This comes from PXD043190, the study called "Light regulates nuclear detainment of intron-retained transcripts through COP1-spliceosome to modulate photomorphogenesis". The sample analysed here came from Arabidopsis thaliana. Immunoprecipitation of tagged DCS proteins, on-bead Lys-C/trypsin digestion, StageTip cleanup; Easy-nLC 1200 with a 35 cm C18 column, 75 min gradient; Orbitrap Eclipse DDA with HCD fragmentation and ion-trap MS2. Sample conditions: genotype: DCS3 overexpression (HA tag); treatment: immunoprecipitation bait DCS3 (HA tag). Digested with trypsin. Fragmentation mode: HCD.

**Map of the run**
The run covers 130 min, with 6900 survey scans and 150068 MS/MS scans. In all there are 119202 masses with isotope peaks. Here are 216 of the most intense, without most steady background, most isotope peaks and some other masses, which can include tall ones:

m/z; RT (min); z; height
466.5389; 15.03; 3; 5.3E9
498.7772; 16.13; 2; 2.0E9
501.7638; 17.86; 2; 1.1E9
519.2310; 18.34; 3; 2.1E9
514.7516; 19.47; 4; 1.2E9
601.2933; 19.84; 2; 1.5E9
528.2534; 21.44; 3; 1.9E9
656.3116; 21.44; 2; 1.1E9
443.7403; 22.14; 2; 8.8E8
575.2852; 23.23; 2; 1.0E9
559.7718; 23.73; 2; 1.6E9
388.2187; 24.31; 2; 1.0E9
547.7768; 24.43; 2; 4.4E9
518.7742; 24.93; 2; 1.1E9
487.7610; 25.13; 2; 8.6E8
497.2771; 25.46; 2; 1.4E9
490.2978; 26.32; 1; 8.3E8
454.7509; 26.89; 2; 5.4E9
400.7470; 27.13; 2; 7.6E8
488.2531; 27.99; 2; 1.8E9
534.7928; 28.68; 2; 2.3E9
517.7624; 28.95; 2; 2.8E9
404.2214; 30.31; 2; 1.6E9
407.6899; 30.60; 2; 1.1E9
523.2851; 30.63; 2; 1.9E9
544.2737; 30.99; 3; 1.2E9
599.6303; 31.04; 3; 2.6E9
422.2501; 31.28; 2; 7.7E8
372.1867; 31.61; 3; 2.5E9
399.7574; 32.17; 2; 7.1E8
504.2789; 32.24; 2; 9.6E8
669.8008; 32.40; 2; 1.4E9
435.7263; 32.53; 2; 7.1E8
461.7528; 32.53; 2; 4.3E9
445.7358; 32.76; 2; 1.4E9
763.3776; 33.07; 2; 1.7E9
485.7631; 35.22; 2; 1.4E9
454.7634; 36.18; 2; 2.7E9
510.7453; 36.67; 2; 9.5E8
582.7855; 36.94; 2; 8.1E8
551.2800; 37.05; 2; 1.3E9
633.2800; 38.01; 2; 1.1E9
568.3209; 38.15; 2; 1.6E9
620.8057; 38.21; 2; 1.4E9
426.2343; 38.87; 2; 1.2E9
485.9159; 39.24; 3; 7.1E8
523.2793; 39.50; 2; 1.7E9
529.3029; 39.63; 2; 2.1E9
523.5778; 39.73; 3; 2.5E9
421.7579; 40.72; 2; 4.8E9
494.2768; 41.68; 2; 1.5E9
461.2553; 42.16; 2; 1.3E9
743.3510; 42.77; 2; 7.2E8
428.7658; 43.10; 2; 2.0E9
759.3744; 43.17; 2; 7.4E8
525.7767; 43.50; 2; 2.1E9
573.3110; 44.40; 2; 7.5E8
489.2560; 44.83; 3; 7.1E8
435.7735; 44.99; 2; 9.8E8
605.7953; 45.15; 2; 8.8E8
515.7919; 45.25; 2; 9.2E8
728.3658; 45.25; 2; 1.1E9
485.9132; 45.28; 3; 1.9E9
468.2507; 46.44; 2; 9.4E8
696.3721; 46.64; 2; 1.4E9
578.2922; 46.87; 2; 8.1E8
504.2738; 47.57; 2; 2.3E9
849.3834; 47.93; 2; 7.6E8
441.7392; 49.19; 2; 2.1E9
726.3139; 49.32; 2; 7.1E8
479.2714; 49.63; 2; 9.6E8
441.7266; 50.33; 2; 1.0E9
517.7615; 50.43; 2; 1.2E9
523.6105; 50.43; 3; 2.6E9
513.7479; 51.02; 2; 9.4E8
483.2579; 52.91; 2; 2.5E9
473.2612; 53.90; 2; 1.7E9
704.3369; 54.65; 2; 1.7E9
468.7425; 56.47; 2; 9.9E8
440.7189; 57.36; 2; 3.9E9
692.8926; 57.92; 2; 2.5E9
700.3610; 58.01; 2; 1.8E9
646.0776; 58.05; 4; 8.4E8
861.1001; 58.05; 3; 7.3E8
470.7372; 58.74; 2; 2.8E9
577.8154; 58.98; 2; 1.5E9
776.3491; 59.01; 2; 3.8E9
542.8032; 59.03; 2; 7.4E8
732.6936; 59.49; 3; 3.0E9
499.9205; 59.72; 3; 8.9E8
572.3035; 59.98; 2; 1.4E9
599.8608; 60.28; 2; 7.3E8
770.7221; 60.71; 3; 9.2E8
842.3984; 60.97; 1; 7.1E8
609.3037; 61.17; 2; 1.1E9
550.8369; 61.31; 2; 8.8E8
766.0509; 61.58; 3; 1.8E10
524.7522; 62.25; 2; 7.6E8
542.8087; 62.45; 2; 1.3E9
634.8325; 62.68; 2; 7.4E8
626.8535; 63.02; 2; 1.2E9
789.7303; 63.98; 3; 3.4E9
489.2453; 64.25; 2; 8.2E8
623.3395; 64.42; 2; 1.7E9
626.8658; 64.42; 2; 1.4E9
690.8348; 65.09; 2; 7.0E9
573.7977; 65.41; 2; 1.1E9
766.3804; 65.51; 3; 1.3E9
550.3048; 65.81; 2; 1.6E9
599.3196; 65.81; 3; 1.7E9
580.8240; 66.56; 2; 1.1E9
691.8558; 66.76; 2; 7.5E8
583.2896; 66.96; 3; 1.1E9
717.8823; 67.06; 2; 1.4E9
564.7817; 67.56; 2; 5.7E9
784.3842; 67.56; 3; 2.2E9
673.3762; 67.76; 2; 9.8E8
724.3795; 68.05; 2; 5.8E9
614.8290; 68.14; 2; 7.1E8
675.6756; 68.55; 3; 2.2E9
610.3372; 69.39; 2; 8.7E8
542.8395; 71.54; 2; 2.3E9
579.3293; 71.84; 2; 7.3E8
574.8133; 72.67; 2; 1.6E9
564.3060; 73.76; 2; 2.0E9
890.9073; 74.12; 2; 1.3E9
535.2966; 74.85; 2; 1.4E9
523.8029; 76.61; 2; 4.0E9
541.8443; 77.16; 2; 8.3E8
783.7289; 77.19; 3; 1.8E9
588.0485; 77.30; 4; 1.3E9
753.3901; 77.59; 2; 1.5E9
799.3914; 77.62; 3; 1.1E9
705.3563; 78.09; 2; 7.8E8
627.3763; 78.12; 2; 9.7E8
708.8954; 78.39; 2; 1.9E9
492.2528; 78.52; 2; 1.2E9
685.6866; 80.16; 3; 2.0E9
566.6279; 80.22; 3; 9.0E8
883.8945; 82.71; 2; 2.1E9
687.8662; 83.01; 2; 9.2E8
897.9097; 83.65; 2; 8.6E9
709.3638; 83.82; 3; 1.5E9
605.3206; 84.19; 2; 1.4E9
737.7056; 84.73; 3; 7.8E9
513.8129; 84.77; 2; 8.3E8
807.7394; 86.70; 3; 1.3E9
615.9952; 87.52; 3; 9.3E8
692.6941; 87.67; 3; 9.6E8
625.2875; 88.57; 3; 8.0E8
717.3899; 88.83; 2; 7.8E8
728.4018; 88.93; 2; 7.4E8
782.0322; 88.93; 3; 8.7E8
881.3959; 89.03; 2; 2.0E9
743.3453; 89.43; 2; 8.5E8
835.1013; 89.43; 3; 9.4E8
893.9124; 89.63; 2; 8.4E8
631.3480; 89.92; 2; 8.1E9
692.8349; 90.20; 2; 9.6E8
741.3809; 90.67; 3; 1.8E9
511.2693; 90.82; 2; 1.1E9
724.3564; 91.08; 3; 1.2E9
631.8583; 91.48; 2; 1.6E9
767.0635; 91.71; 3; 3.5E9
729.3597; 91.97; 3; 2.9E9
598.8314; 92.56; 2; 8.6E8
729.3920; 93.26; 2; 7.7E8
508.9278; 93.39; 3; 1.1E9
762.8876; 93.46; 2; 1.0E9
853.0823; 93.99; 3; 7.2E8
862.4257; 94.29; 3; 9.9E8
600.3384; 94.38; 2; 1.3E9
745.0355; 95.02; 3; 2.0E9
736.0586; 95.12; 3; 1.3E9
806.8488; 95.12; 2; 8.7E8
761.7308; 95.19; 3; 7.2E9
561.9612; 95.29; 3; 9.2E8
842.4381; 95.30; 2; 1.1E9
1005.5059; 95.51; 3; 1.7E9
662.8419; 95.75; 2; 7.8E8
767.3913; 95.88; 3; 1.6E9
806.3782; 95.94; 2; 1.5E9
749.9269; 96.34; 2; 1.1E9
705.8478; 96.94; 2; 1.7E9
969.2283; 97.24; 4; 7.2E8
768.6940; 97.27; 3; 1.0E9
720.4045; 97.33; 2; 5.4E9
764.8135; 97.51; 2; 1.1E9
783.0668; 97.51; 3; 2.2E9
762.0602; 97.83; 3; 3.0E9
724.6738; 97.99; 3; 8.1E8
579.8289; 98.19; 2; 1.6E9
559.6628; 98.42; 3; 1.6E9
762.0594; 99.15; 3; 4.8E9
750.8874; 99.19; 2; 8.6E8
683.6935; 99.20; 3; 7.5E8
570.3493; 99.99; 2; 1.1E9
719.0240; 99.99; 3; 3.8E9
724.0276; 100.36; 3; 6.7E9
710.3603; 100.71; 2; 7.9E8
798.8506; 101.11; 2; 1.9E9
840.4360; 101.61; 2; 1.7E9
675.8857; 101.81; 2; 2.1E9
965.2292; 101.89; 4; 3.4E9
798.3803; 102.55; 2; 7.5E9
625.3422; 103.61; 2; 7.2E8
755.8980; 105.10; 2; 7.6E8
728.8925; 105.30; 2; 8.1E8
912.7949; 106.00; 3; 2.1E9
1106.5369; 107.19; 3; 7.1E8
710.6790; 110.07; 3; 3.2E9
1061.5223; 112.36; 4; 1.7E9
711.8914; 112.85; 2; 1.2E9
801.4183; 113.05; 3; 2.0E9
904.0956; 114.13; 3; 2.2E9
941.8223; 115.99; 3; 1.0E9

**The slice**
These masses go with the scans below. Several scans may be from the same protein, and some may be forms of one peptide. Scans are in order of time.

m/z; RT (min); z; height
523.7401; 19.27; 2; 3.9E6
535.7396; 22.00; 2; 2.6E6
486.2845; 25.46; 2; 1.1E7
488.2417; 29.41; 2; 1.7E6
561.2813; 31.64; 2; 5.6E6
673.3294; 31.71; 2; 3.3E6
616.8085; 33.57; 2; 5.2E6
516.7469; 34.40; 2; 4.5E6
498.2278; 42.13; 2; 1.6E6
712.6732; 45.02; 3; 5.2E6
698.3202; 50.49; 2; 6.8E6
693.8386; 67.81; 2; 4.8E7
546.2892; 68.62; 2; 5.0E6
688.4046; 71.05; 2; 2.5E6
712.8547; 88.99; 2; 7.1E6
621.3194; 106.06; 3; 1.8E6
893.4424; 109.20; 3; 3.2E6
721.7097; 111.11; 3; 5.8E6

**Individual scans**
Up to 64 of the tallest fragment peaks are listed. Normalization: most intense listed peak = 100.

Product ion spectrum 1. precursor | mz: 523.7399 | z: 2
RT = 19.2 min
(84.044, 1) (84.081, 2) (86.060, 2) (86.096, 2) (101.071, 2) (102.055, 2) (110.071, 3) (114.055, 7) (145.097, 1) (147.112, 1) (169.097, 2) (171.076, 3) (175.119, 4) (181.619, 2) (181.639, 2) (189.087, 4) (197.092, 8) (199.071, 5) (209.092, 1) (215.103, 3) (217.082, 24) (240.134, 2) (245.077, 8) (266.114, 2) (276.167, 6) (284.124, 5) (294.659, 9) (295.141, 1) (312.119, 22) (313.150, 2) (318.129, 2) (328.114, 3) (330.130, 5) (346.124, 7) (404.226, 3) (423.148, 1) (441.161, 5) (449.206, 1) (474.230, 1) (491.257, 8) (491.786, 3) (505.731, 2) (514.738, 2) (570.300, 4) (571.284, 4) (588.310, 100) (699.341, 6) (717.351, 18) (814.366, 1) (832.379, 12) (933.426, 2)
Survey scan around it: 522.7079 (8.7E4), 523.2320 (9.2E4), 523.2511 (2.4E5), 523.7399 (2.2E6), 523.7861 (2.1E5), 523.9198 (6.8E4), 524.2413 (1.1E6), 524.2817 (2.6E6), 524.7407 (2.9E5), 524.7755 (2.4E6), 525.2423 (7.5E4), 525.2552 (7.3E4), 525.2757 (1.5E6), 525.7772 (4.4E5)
Suggested sequence: [Acetyl]-ATDEPSQTR 99%
From: At2g34560 (CCP1, O64691)
Explained peaks:
- 588.31: y5
- 217.08: internal TD
- 312.12: b3-H2O
- 717.35: y6
- 832.38: y7
- 294.66: y5^2+
- 491.26: y4
- 245.08: internal DE
- 197.09: b2-H2O
- 346.12: internal TDE
- 114.06: b1
- 699.34: y6-H2O
- 276.17: y2
- 199.07: internal TD-H2O
- 441.16: b4-H2O
- 330.13: b3
- 175.12: y1
- 189.09: internal TD-CO
- 571.28: y5-NH3
- 570.30: y5-H2O
- 215.10: b2
- 328.11: internal TDE-H2O
- 404.23: y3
- 514.74: prec-H2O^2+
- 313.15: internal PSQ
- 102.06: imm. E
- 86.06: a1
- 933.43: y8
- 101.07: imm. Q
- 814.37: y7-H2O
- 84.04: imm. E-H2O
- 295.14: internal PSQ-H2O
- 474.23: y4-NH3

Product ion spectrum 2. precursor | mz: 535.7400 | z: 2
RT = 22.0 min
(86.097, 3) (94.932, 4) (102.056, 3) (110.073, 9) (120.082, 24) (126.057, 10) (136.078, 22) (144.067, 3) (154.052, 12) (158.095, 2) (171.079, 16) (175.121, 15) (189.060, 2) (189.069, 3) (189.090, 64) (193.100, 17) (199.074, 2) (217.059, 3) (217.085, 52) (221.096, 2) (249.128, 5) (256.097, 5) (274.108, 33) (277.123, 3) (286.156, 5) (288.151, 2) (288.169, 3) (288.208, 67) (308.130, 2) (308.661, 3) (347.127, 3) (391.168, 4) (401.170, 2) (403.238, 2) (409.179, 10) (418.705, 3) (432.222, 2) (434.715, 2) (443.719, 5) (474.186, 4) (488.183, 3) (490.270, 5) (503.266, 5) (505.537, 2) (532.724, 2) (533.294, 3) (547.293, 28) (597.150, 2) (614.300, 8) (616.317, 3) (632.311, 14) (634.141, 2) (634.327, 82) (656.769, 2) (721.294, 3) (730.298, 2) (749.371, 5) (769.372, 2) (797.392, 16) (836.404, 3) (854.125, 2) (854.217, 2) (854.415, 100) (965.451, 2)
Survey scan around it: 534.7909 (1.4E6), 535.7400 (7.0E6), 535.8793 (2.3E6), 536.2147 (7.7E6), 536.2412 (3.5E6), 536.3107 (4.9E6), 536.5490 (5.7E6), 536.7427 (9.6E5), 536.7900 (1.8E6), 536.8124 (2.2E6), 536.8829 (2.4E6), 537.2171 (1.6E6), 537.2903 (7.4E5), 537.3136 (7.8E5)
Suggested sequence: SEGYSGSDIR 99%
From: At2g34560 (CCP1, O64691)
Explained peaks:
- 854.42: y8
- 634.33: y6
- 288.21: y2
- 189.09: a2
- 217.09: b2
- 274.11: b3
- 547.29: y5
- 136.08: imm. Y
- 193.10: internal GY-CO
- 797.39: y7
- 175.12: y1
- 256.10: b3-H2O
- 490.27: y4
- 616.32: y6-H2O
- 102.06: imm. E
- 347.13: internal SGSD
- 836.40: y8-H2O
- 308.66: y6-H2O^2+
- 86.10: imm. L/I
- 418.71: y8-H2O^2+
- 308.13: internal GYS
- 403.24: y3
- 221.10: internal GY
- 158.10: y1-NH3
- 965.45: y9-H2O
- 199.07: b2-H2O

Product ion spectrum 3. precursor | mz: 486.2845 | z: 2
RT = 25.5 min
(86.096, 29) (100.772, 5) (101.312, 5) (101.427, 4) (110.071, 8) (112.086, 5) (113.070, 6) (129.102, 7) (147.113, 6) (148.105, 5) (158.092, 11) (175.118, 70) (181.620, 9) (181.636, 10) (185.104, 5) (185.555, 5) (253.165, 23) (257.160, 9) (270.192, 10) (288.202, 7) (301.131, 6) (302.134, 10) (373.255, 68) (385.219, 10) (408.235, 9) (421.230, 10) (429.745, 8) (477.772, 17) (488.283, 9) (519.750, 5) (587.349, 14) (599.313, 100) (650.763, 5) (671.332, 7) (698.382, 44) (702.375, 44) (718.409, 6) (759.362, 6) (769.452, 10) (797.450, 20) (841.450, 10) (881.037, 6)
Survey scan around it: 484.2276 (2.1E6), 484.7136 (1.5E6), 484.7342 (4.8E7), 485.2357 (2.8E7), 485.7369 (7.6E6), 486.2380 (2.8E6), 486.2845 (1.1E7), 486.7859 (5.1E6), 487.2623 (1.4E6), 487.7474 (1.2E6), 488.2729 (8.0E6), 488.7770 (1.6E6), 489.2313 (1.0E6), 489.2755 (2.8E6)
Suggested sequence: LRDVDVVR 99%
From: Protein transport protein SEC16A homolog (MAG5, Q9FGK9)
Explained peaks:
- 599.31: b5
- 175.12: y1
- 373.26: y3
- 702.38: y6
- 698.38: b6
- 86.10: imm. L/I
- 253.17: b2-NH3
- 797.45: b7
- 477.77: prec-NH3^2+
- 587.35: y5
- 158.09: y1-NH3
- 385.22: b3
- 769.45: a7
- 270.19: b2
- 841.45: y7-NH3
- 421.23: y7-NH3^2+
- 257.16: y2-NH3
- 488.28: y4
- 429.75: y7^2+
- 112.09: imm. R-NH3

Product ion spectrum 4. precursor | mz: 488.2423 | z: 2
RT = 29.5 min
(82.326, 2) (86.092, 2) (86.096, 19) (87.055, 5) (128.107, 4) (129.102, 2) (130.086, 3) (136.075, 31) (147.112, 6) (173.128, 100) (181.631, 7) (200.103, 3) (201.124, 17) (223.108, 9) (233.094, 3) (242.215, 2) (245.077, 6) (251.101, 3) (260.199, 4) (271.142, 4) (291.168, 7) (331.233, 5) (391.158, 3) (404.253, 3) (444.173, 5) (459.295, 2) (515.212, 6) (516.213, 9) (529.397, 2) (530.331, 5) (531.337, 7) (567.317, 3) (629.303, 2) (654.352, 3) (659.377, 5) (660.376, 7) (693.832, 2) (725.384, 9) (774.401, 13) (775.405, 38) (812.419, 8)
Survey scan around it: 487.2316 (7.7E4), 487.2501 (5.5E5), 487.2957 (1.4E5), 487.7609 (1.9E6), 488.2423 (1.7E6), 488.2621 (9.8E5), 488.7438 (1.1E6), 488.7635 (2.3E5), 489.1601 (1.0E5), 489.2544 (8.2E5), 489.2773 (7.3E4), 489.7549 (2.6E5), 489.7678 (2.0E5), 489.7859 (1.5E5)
Suggested sequence: YSASYISGK 99%
From: AP-4 complex subunit epsilon (At1g31730, Q8L7A9)
Explained peaks:
- 136.08: imm. Y
- 86.10: imm. L/I
- 725.38: y7
- 223.11: a2
- 812.42: y8
- 291.17: y3
- 147.11: y1
- 233.09: b2-H2O
- 130.09: y1-NH3
- 404.25: y4
- 654.35: y6
- 251.10: b2
- 567.32: y5
- 391.16: b4-H2O
- 129.10: y1-H2O

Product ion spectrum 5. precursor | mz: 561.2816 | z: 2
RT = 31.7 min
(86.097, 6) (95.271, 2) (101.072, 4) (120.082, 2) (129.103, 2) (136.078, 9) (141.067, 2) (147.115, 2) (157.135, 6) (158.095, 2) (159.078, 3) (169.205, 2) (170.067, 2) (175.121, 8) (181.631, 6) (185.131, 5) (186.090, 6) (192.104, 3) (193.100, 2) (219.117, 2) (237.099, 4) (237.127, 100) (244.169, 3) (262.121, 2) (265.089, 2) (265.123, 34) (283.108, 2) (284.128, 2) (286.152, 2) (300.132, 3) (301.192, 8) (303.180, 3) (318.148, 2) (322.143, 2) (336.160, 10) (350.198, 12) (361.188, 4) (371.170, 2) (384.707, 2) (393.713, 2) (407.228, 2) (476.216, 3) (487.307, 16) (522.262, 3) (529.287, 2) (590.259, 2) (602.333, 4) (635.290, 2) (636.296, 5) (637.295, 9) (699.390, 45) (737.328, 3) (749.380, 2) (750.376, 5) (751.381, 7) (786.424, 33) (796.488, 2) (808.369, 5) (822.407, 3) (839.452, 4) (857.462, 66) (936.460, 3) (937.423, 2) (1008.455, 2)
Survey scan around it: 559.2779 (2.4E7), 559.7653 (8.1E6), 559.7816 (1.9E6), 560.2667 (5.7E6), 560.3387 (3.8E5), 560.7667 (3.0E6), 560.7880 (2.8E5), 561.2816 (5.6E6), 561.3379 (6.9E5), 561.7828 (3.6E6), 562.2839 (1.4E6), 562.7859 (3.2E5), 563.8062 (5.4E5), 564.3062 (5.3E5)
Suggested sequence: TYASPDAIQR 99%
From: Protein transport protein SEC16A homolog (MAG5, Q9FGK9)
Explained peaks:
- 237.13: a2
- 857.46: y8
- 699.39: y6
- 265.12: b2
- 786.42: y7
- 487.31: y4
- 350.20: y6^2+
- 336.16: b3
- 136.08: imm. Y
- 175.12: y1
- 86.10: imm. L/I
- 157.14: internal AI-CO
- 185.13: internal AI
- 839.45: y8-H2O
- 602.33: y5
- 101.07: imm. Q
- 159.08: internal AS
- 303.18: y2
- 158.10: y1-NH3
- 393.71: y7^2+
- 318.15: b3-H2O
- 384.71: y7-H2O^2+
- 286.15: y2-NH3
- 141.07: internal AS-H2O
- 284.13: internal PDA
- 322.14: internal YAS

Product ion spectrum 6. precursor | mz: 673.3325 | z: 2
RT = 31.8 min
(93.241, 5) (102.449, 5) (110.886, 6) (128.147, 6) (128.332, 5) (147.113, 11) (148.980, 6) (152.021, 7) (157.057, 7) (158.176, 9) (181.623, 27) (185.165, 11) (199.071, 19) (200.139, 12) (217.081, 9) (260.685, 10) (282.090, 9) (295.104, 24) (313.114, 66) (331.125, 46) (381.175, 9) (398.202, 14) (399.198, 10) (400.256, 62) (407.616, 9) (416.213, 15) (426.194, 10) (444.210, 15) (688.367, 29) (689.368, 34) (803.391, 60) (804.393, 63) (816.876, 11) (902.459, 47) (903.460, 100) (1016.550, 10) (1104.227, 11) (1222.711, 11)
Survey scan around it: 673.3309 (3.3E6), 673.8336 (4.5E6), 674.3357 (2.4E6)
Suggested sequence: ESNIVDGSGSPGVK 99%
From: Protein transport protein SEC16A homolog (MAG5, Q9FGK9)
Explained peaks:
- 313.11: b3-H2O
- 804.39: y9 isotope
- 400.26: y4
- 803.39: y9
- 902.46: y10
- 331.13: b3
- 688.37: y8
- 199.07: b2-H2O
- 416.21: a4
- 444.21: b4
- 147.11: y1
- 426.19: b4-H2O
- 217.08: b2

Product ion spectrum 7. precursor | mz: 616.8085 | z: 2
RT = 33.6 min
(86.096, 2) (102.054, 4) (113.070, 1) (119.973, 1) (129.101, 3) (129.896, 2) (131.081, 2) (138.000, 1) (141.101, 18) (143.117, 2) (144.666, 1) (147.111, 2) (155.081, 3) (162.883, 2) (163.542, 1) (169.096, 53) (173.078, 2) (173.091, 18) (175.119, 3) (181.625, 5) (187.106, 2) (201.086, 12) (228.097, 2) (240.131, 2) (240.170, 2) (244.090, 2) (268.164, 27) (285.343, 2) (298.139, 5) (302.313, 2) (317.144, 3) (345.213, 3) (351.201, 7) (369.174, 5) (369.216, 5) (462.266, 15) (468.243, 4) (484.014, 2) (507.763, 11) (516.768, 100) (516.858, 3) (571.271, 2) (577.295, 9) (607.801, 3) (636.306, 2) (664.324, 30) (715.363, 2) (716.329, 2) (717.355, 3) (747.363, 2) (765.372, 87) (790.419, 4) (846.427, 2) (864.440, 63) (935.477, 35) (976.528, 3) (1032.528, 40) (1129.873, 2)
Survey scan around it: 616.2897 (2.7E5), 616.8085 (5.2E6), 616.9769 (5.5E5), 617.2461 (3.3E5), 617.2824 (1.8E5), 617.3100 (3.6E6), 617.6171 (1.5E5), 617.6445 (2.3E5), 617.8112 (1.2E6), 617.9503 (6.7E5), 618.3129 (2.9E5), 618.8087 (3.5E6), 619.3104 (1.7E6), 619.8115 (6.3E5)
Suggested sequence: AEPAVTSDSLSR 99%
From: Protein transport protein SEC16A homolog (MAG5, Q9FGK9)
Explained peaks:
- 516.77: y10^2+
- 765.37: y7
- 864.44: y8
- 169.10: internal PA
- 1032.53: y10
- 935.48: y9
- 664.32: y6
- 268.16: internal PAV
- 141.10: internal PA-CO
- 173.09: a2
- 462.27: y4
- 201.09: b2
- 507.76: y10-H2O^2+
- 577.30: y5
- 369.17: b4
- 369.22: internal PAVT
- 298.14: b3
- 102.05: imm. E
- 468.24: b5
- 175.12: y1
- 607.80: prec-H2O^2+
- 846.43: y8-H2O
- 747.36: y7-H2O
- 571.27: internal PAVTSD
- 86.10: imm. L/I

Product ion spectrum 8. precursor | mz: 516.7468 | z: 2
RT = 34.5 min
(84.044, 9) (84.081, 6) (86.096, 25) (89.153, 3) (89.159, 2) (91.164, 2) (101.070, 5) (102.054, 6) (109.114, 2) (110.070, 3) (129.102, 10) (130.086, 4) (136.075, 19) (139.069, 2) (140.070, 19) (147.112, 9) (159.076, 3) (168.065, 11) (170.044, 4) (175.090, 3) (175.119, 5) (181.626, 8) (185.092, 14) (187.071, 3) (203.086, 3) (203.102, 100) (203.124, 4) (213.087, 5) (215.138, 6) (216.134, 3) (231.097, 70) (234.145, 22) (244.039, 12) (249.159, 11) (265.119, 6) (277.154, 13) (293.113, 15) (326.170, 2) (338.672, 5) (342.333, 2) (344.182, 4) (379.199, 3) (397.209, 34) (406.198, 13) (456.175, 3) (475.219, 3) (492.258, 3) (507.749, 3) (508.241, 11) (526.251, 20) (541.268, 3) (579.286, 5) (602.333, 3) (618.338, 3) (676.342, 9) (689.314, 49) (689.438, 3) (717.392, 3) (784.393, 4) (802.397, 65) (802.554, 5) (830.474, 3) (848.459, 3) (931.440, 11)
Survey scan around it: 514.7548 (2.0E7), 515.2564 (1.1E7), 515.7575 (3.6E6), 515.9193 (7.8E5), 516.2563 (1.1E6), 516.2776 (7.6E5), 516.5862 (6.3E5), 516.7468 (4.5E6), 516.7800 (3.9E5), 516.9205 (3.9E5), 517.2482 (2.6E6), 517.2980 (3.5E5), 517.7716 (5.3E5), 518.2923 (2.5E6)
Suggested sequence: TELYEYSK 99%
From: Protein transport protein SEC16A homolog (MAG5, Q9FGK9) (or a close relative)
Explained peaks:
- 203.10: a2
- 231.10: b2
- 802.40: y6
- 689.31: y5
- 397.21: y3
- 86.10: imm. L/I
- 234.15: y2
- 526.25: y4
- 136.08: imm. Y
- 293.11: internal YE
- 277.15: internal LY
- 406.20: internal ELY
- 249.16: internal LY-CO
- 931.44: y7
- 508.24: y4-H2O
- 129.10: y1-H2O
- 147.11: y1
- 84.04: imm. E-H2O
- 102.05: imm. E
- 265.12: internal YE-CO
- 84.08: imm. K-NH3
- 213.09: b2-H2O
- 130.09: y1-NH3
- 784.39: y6-H2O
- 344.18: b3
- 456.18: internal YEY
- 379.20: y3-H2O
- 216.13: y2-H2O
- 326.17: b3-H2O

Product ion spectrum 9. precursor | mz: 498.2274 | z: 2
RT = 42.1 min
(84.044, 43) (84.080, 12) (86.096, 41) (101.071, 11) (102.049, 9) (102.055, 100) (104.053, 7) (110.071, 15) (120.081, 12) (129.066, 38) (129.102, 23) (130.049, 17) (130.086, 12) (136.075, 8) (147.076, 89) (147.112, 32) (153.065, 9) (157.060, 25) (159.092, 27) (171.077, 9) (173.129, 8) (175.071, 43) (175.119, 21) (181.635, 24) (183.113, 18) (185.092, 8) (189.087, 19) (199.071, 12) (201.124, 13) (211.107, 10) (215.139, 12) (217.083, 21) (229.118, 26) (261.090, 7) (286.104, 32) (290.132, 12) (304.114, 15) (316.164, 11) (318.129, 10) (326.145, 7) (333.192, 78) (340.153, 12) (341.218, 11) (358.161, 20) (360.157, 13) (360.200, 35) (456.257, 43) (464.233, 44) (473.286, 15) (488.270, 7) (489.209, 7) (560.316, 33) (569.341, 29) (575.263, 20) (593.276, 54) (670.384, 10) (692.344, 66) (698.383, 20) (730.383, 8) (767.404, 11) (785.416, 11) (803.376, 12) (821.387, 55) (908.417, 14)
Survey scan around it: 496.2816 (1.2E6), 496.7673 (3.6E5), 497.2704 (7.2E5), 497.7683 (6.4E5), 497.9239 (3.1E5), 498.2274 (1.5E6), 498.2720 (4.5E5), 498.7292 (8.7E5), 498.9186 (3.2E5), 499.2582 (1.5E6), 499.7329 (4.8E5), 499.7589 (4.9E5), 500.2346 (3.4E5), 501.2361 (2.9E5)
Suggested sequence: SSEVEMWK 99%
From: Protein transport protein SEC16A homolog (MAG5, Q9FGK9)
Explained peaks:
- 102.06: imm. E
- 147.08: a2
- 333.19: y2
- 692.34: y5
- 821.39: y6
- 593.28: y4
- 464.23: y3
- 175.07: b2
- 84.04: imm. E-H2O
- 286.10: b3-H2O
- 147.11: y1
- 159.09: imm. W
- 229.12: internal EV
- 157.06: b2-H2O
- 129.10: y1-H2O
- 217.08: internal SE
- 358.16: internal EVE
- 575.26: y4-H2O
- 189.09: internal SE-CO
- 304.11: b3
- 908.42: y7
- 360.16: internal VEM
- 201.12: internal EV-CO
- 199.07: internal SE-H2O
- 84.08: imm. K-NH3
- 803.38: y6-H2O
- 130.09: y1-NH3
- 340.15: internal EVE-H2O
- 290.13: internal MW-CO
- 316.16: y2-NH3
- 318.13: internal MW
- 211.11: internal EV-H2O
- 104.05: imm. M
- 261.09: internal EM

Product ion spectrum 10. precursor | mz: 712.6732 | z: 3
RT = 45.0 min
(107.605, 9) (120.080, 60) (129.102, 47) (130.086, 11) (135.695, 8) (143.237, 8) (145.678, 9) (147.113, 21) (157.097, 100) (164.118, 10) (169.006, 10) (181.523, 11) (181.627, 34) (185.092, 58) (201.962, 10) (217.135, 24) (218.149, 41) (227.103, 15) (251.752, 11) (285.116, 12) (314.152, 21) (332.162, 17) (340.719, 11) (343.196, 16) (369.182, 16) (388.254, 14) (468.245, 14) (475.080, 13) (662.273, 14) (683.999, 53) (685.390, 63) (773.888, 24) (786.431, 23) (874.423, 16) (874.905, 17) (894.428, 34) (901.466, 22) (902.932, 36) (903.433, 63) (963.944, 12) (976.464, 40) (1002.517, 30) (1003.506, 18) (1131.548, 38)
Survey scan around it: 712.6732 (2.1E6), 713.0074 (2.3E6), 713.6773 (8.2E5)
Suggested sequence: SPFGSDASQKETDTPEAAVAK 99%
From: Protein transport protein SEC16A homolog (MAG5, Q9FGK9)
Explained peaks:
- 157.10: a2
- 685.39: y7
- 903.43: y18^2+ isotope
- 120.08: imm. F
- 185.09: b2
- 129.10: y1-H2O
- 218.15: y2
- 976.46: y19^2+
- 1131.55: y11
- 902.93: y18^2+
- 894.43: y18-NH3^2+
- 1002.52: y10
- 786.43: y8
- 901.47: y9
- 314.15: b3-H2O
- 147.11: y1
- 332.16: b3
- 874.42: y17^2+
- 343.20: y7^2+
- 227.10: internal PE
- 662.27: b7
- 468.25: internal PEAAV
- 388.25: y4
- 130.09: y1-NH3

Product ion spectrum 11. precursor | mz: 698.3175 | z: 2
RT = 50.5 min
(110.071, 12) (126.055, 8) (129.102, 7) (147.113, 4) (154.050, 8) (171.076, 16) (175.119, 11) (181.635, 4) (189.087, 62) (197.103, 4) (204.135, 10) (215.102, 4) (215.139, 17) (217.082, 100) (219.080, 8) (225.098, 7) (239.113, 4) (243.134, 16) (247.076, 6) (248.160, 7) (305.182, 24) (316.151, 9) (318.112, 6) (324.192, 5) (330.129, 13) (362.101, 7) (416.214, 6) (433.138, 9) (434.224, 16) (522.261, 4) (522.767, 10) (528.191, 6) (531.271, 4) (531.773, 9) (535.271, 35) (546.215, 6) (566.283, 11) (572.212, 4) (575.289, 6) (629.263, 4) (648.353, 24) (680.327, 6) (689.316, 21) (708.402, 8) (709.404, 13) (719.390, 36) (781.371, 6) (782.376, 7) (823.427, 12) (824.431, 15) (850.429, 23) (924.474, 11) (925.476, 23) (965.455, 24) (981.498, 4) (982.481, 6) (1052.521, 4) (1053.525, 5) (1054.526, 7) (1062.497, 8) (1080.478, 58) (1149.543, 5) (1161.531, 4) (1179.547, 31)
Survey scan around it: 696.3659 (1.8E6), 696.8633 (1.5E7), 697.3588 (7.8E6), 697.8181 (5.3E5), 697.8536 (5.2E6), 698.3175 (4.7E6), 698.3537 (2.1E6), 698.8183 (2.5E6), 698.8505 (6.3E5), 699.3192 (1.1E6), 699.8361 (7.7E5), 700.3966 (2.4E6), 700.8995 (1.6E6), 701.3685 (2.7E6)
Suggested sequence: SEVDDMALTETGK 99%
From: Protein transport protein SEC16A homolog (MAG5, Q9FGK9)
Explained peaks:
- 217.08: b2
- 189.09: a2
- 1080.48: y10
- 719.39: y7
- 535.27: y5
- 1179.55: y11
- 648.35: y6
- 965.46: y9
- 305.18: y3
- 850.43: y8
- 689.32: prec-H2O^2+
- 215.14: internal LT
- 434.22: y4
- 330.13: internal VDD
- 204.14: y2
- 316.15: b3
- 433.14: internal DDMA
- 1062.50: y10-H2O
- 219.08: internal DM-CO
- 362.10: internal DDM
- 129.10: y1-H2O
- 546.22: b5
- 318.11: internal DMA
- 528.19: b5-H2O
- 247.08: internal DM
- 416.21: y4-H2O
- 215.10: internal VD
- 147.11: y1
- 1161.53: y11-H2O

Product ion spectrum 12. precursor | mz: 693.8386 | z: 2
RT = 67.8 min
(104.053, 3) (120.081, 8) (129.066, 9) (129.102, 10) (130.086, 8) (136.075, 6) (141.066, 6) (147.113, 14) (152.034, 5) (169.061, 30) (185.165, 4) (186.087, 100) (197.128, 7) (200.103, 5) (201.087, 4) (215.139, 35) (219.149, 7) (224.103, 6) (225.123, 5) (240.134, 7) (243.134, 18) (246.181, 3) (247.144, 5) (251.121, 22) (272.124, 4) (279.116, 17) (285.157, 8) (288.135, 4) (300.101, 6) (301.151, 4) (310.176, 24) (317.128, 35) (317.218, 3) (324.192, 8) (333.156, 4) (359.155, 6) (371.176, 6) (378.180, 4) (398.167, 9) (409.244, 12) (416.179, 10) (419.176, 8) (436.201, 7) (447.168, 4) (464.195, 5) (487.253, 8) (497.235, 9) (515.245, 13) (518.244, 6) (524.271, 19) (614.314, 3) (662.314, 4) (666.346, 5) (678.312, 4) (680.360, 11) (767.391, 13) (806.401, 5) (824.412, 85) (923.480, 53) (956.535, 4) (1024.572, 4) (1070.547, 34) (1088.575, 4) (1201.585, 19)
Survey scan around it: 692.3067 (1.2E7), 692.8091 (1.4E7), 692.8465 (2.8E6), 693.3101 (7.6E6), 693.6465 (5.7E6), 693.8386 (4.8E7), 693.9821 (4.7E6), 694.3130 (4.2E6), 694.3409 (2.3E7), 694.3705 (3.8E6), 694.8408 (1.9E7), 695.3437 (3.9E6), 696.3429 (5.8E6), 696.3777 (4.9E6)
Suggested sequence: GQMFVGSGVDVYK 99%
From: Putative elongation factor TypA-like SVR3, chloroplastic (SVR3, F4K410)
Explained peaks:
- 186.09: b2
- 824.41: y8
- 923.48: y9
- 317.13: b3
- 1070.55: y10
- 169.06: b2-NH3
- 310.18: y2
- 251.12: internal MF-CO
- 1201.59: y11
- 524.27: y4
- 279.12: internal MF
- 147.11: y1
- 767.39: y7
- 409.24: y3
- 680.36: y6
- 129.10: y1-H2O
- 130.09: y1-NH3
- 120.08: imm. F
- 436.20: a4
- 219.15: internal FV-CO
- 136.08: imm. Y
- 359.16: internal SGVD
- 300.10: b3-NH3
- 806.40: y8-H2O
- 464.20: b4
- 247.14: internal FV
- 301.15: internal VGSG
- 447.17: b4-NH3
- 272.12: internal GVD
- 104.05: imm. M

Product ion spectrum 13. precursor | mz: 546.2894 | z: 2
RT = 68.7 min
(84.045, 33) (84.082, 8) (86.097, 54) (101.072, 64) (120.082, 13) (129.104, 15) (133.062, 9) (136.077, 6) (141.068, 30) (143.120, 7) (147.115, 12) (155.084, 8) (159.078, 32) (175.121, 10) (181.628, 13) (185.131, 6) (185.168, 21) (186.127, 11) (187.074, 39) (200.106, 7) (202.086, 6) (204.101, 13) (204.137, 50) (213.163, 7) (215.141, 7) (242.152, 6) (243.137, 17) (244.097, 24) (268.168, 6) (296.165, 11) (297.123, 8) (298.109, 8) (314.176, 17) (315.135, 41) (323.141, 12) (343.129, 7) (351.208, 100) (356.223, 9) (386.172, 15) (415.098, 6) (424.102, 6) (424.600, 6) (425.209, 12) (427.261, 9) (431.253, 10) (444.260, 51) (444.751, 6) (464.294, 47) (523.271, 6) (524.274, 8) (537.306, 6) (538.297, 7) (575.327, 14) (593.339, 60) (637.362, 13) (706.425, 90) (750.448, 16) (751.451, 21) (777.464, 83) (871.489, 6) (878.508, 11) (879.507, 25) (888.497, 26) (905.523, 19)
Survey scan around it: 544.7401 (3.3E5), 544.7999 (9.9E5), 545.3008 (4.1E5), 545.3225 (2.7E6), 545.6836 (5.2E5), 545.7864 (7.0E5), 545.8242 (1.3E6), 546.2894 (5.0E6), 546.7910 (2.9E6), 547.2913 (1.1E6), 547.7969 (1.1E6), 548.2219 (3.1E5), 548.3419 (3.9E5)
Suggested sequence: ADQALEIFGK 99%
From: Pentatricopeptide repeat-containing protein At3g04760, chloroplastic (At3g04760, Q9SR00)
Explained peaks:
- 351.21: y3
- 706.43: y6
- 777.46: y7
- 101.07: imm. Q
- 593.34: y5
- 86.10: imm. L/I
- 444.26: y8-H2O^2+
- 204.14: y2
- 464.29: y4
- 315.14: b3
- 187.07: b2
- 84.05: imm. E-H2O
- 159.08: a2
- 888.50: y8-NH3
- 244.10: internal DQ
- 905.52: y8
- 243.14: internal LE
- 314.18: internal ALE
- 129.10: y1-H2O
- 386.17: b4
- 575.33: y5-H2O
- 120.08: imm. F
- 147.12: y1
- 186.13: y2-H2O
- 296.17: internal ALE-H2O
- 356.22: internal LEI
- 427.26: internal ALEI
- 297.12: b3-H2O
- 298.11: b3-NH3
- 84.08: imm. K-NH3
- 200.11: internal QA
- 215.14: internal LE-CO
- 185.13: internal AL
- 444.75: y8-NH3^2+

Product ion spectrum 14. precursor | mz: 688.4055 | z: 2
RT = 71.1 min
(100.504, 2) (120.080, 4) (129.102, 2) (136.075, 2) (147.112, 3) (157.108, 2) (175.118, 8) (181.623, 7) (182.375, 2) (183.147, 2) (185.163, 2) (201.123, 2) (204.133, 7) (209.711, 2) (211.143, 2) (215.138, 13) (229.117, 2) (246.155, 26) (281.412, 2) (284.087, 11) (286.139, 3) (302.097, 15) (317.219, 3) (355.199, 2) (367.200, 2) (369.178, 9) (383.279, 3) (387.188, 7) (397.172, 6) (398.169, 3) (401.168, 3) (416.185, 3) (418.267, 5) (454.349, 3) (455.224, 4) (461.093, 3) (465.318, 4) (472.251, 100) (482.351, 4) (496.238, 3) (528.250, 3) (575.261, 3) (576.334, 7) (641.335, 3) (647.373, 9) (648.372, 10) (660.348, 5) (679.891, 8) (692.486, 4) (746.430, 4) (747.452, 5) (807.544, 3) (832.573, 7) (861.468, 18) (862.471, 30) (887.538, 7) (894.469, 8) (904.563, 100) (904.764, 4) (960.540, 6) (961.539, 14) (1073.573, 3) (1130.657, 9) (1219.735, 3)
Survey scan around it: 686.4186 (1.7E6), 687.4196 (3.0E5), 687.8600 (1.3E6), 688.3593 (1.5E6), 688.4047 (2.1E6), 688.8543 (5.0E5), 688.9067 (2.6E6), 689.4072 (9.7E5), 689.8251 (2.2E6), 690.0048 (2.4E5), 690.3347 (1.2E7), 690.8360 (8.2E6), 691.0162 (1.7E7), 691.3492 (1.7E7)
Suggested sequence: RILVPLPDPEAR 99%
From: At2g34560 (CCP1, O64691)
Explained peaks:
- 472.25: y4
- 904.56: b8
- 246.16: y2
- 1130.66: b10
- 679.89: prec-NH3^2+
- 894.47: y8
- 175.12: y1
- 887.54: b8-NH3
- 455.22: y4-NH3
- 482.35: b4
- 692.49: b6
- 465.32: b4-NH3
- 454.35: a4
- 383.28: b3
- 211.14: internal PL
- 157.11: y1-H2O
Apparently also in the isolation window: EGDLVDVAGTTIGK [z=2] - y1 147.11, y2 204.13, b3 302.10, y3 317.22, y4 418.27, y6 576.33, y7 647.37, y9 861.47, y10 960.54

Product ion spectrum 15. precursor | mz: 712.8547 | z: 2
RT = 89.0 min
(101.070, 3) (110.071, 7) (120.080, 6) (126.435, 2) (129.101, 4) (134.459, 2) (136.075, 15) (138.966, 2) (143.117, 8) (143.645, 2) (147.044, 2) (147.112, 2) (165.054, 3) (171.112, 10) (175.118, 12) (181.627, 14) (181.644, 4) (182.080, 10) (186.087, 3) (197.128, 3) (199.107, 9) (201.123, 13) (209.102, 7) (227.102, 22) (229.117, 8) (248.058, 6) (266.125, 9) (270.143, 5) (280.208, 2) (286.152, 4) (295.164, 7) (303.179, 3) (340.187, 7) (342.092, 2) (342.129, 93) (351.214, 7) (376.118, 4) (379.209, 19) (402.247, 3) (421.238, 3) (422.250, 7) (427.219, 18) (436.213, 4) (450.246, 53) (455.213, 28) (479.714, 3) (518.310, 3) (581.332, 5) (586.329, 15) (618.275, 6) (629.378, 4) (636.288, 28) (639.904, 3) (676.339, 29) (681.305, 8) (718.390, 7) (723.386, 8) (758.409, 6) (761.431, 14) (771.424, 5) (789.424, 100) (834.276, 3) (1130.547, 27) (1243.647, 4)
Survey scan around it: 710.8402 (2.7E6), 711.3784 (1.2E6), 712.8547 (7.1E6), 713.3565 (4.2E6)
Suggested sequence: AHGLAPEIPEDLY 99%
From: Small ribosomal subunit protein uS15z (RPS13A, P59223) (or a close relative)
Explained peaks:
- 789.42: b8
- 342.13: internal PED
- 450.25: b5
- 676.34: b7
- 636.29: y5
- 455.21: internal IPED
- 1130.55: b11
- 227.10: internal PE
- 379.21: b4
- 136.08: imm. Y
- 761.43: a8
- 201.12: internal DL-CO
- 171.11: internal GL
- 182.08: y1
- 199.11: internal PE-CO
- 266.13: b3
- 143.12: internal GL-CO
- 229.12: internal DL
- 681.31: internal PEIPED
- 340.19: internal PEI
- 295.16: y2
- 209.10: b2
- 110.07: imm. H
- 422.25: a5
- 351.21: a4
- 618.28: y5-H2O

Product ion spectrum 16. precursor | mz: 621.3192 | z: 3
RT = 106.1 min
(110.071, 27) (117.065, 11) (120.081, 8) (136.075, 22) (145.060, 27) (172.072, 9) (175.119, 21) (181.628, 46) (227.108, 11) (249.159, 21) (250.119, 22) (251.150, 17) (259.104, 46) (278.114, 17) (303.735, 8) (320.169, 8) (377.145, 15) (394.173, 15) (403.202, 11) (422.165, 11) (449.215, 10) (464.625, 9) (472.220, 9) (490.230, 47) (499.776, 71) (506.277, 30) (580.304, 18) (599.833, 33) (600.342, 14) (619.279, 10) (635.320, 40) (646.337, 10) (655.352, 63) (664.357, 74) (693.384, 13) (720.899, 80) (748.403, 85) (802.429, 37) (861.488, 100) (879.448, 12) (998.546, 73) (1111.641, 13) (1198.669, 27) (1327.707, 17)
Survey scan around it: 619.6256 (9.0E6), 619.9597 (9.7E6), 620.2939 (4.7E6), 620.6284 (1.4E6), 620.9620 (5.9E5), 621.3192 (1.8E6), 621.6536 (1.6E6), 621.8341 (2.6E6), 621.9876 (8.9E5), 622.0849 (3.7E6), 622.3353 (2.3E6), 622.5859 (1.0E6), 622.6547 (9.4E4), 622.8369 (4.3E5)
Suggested sequence: SGNYIESLHLLETMVR 99%
From: Pentatricopeptide repeat-containing protein At3g04760, chloroplastic (At3g04760, Q9SR00)
Explained peaks:
- 861.49: y7
- 748.40: y6
- 720.90: y12^2+
- 664.36: y11^2+
- 998.55: y8
- 499.78: y8^2+
- 655.35: y11-H2O^2+
- 259.10: b3
- 635.32: y5
- 802.43: y13^2+
- 599.83: y10^2+
- 506.28: y4
- 145.06: b2
- 1198.67: y10
- 110.07: imm. H
- 136.08: imm. Y
- 250.12: internal NY-CO
- 175.12: y1
- 251.15: internal LH
- 278.11: internal NY
- 1327.71: y11
- 394.17: a4
- 1111.64: y9
- 879.45: y15-NH3^2+
- 117.07: a2
- 422.17: b4
- 172.07: internal GN

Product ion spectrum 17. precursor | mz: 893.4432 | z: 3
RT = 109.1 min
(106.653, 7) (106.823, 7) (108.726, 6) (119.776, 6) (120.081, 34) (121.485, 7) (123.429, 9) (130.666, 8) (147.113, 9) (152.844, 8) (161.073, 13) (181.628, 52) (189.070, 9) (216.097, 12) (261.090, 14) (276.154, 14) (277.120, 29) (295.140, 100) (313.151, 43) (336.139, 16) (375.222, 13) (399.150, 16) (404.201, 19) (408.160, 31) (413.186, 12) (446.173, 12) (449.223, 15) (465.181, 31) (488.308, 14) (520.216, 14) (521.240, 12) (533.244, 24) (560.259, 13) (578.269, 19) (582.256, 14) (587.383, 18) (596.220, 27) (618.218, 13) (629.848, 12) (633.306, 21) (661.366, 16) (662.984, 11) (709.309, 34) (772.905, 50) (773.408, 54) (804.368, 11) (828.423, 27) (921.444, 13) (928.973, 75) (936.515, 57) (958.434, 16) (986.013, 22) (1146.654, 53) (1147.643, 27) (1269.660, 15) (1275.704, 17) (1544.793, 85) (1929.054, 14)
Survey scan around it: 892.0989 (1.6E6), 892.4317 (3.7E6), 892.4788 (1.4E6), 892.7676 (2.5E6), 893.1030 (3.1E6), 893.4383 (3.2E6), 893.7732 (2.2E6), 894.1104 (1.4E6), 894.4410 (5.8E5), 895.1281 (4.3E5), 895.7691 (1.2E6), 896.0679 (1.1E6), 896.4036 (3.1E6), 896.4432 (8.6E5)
Suggested sequence: GMFEMLIPSQPGDEPLPHDVLVEK 99%
From: At2g34560 (CCP1, O64691)
Explained peaks:
- 295.14: internal PSQ-H2O
- 1544.79: y14
- 928.97: y17^2+
- 936.52: y8
- 773.41: y14^2+ isotope
- 1146.65: y10
- 772.91: y14^2+
- 313.15: internal PSQ
- 709.31: b6
- 120.08: imm. F
- 408.16: internal MFE
- 465.18: b4
- 277.12: internal FE
- 596.22: b5
- 828.42: y15-NH3^2+
- 587.38: y5
- 1275.70: y11
- 399.15: internal PGDE
- 336.14: b3
- 661.37: internal PHDVLV
- 261.09: internal EM
- 488.31: y4
- 276.15: y2
- 582.26: internal PSQPGD
- 375.22: y3
- 161.07: a2
- 521.24: internal FEML
- 629.85: y11-NH3^2+
- 216.10: internal SQ
- 804.37: b7-H2O
- 147.11: y1
- 189.07: b2

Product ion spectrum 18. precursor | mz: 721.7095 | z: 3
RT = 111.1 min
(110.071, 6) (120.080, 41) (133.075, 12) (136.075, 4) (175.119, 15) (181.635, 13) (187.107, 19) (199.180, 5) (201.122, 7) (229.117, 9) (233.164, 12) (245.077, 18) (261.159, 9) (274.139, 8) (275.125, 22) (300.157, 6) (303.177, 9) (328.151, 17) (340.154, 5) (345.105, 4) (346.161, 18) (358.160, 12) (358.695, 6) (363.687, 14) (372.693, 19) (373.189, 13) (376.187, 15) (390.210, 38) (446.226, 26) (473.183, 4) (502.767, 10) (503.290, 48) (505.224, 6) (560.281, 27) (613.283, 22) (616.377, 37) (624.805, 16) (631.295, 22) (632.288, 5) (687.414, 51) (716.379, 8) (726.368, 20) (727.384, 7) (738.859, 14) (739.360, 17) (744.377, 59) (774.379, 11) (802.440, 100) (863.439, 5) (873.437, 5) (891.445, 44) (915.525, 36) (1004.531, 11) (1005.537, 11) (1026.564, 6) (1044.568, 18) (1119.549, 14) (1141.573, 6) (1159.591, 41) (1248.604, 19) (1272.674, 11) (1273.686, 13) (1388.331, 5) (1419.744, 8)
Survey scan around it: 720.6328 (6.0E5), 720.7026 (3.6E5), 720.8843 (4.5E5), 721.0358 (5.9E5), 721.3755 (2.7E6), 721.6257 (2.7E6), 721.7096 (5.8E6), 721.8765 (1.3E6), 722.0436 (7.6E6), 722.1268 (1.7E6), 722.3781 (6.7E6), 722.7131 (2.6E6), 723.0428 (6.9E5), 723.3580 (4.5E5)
Suggested sequence: HHAPSTIFLDEIDAIISQR 99%
From: At2g34560 (CCP1, O64691)
Explained peaks:
- 802.44: y7
- 744.38: b7
- 687.41: y6
- 503.29: y4
- 891.45: b8
- 120.08: imm. F
- 1159.59: y10
- 390.21: y3
- 616.38: y5
- 915.53: y8
- 560.28: b10^2+
- 446.23: b8^2+
- 275.13: b2
- 631.30: b6
- 613.28: b6-H2O
- 726.37: b7-H2O
- 1248.60: b11
- 372.69: b7^2+
- 346.16: b3
- 1044.57: y9
- 245.08: internal DE
- 739.36: b13^2+ isotope
- 328.15: b3-H2O
- 624.81: b11^2+
- 175.12: y1
- 376.19: internal FLD
- 363.69: b7-H2O^2+
- 738.86: b13^2+
- 1119.55: b10
- 1273.69: y11 isotope
- 233.16: internal IF-CO
- 358.16: internal LDE
- 1005.54: b9 isotope
- 774.38: b14^2+
- 1004.53: b9
- 1272.67: y11
- 502.77: b9^2+
- 229.12: internal LD
- 303.18: y2
- 261.16: internal IF
- 1419.74: y12
- 716.38: a7
- 201.12: internal IS
- 300.16: internal IDA
- 1141.57: y10-H2O
- 110.07: imm. H
- 1026.56: y9-H2O
- 873.44: b8-H2O

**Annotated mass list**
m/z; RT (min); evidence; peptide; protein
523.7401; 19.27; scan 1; [Acetyl]-ATDEPSQTR; CCP1
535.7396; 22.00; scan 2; SEGYSGSDIR; CCP1
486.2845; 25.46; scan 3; LRDVDVVR; MAG5
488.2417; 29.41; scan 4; YSASYISGK; At1g31730
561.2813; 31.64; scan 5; TYASPDAIQR; MAG5
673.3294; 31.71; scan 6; ESNIVDGSGSPGVK; MAG5
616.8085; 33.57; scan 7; AEPAVTSDSLSR; MAG5
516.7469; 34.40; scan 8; TELYEYSK; MAG5 (or a close relative)
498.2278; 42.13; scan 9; SSEVEMWK; MAG5
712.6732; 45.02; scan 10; SPFGSDASQKETDTPEAAVAK; MAG5
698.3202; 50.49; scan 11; SEVDDMALTETGK; MAG5
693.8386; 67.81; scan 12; GQMFVGSGVDVYK; SVR3
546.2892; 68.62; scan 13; ADQALEIFGK; At3g04760
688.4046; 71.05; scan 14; RILVPLPDPEAR; CCP1
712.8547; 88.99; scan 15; AHGLAPEIPEDLY; RPS13A (or a close relative)
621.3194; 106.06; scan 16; SGNYIESLHLLETMVR; At3g04760
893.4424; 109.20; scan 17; GMFEMLIPSQPGDEPLPHDVLVEK; CCP1
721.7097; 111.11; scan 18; HHAPSTIFLDEIDAIISQR; CCP1

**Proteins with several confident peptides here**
- Scans 1, 2, 14, 17 and 18: 5 peptides of At2g34560 (CCP1, O64691). These scans cover residues 2-10, 193-211, 266-277 and 279-312 of its 384 residues.
- Scans 3, 5, 6, 7, 8, 9, 10 and 11: 8 peptides of Protein transport protein SEC16A homolog (MAG5, Q9FGK9). These scans cover residues 110-144, 425-436, 649-669, 857-874 and 922-929 of its 1350 residues. 1 of the peptides could also come from a close relative.
- Scans 13 and 16: 2 peptides of Pentatricopeptide repeat-containing protein At3g04760, chloroplastic (At3g04760, Q9SR00). These scans cover residues 102-117 and 419-428 of its 602 residues.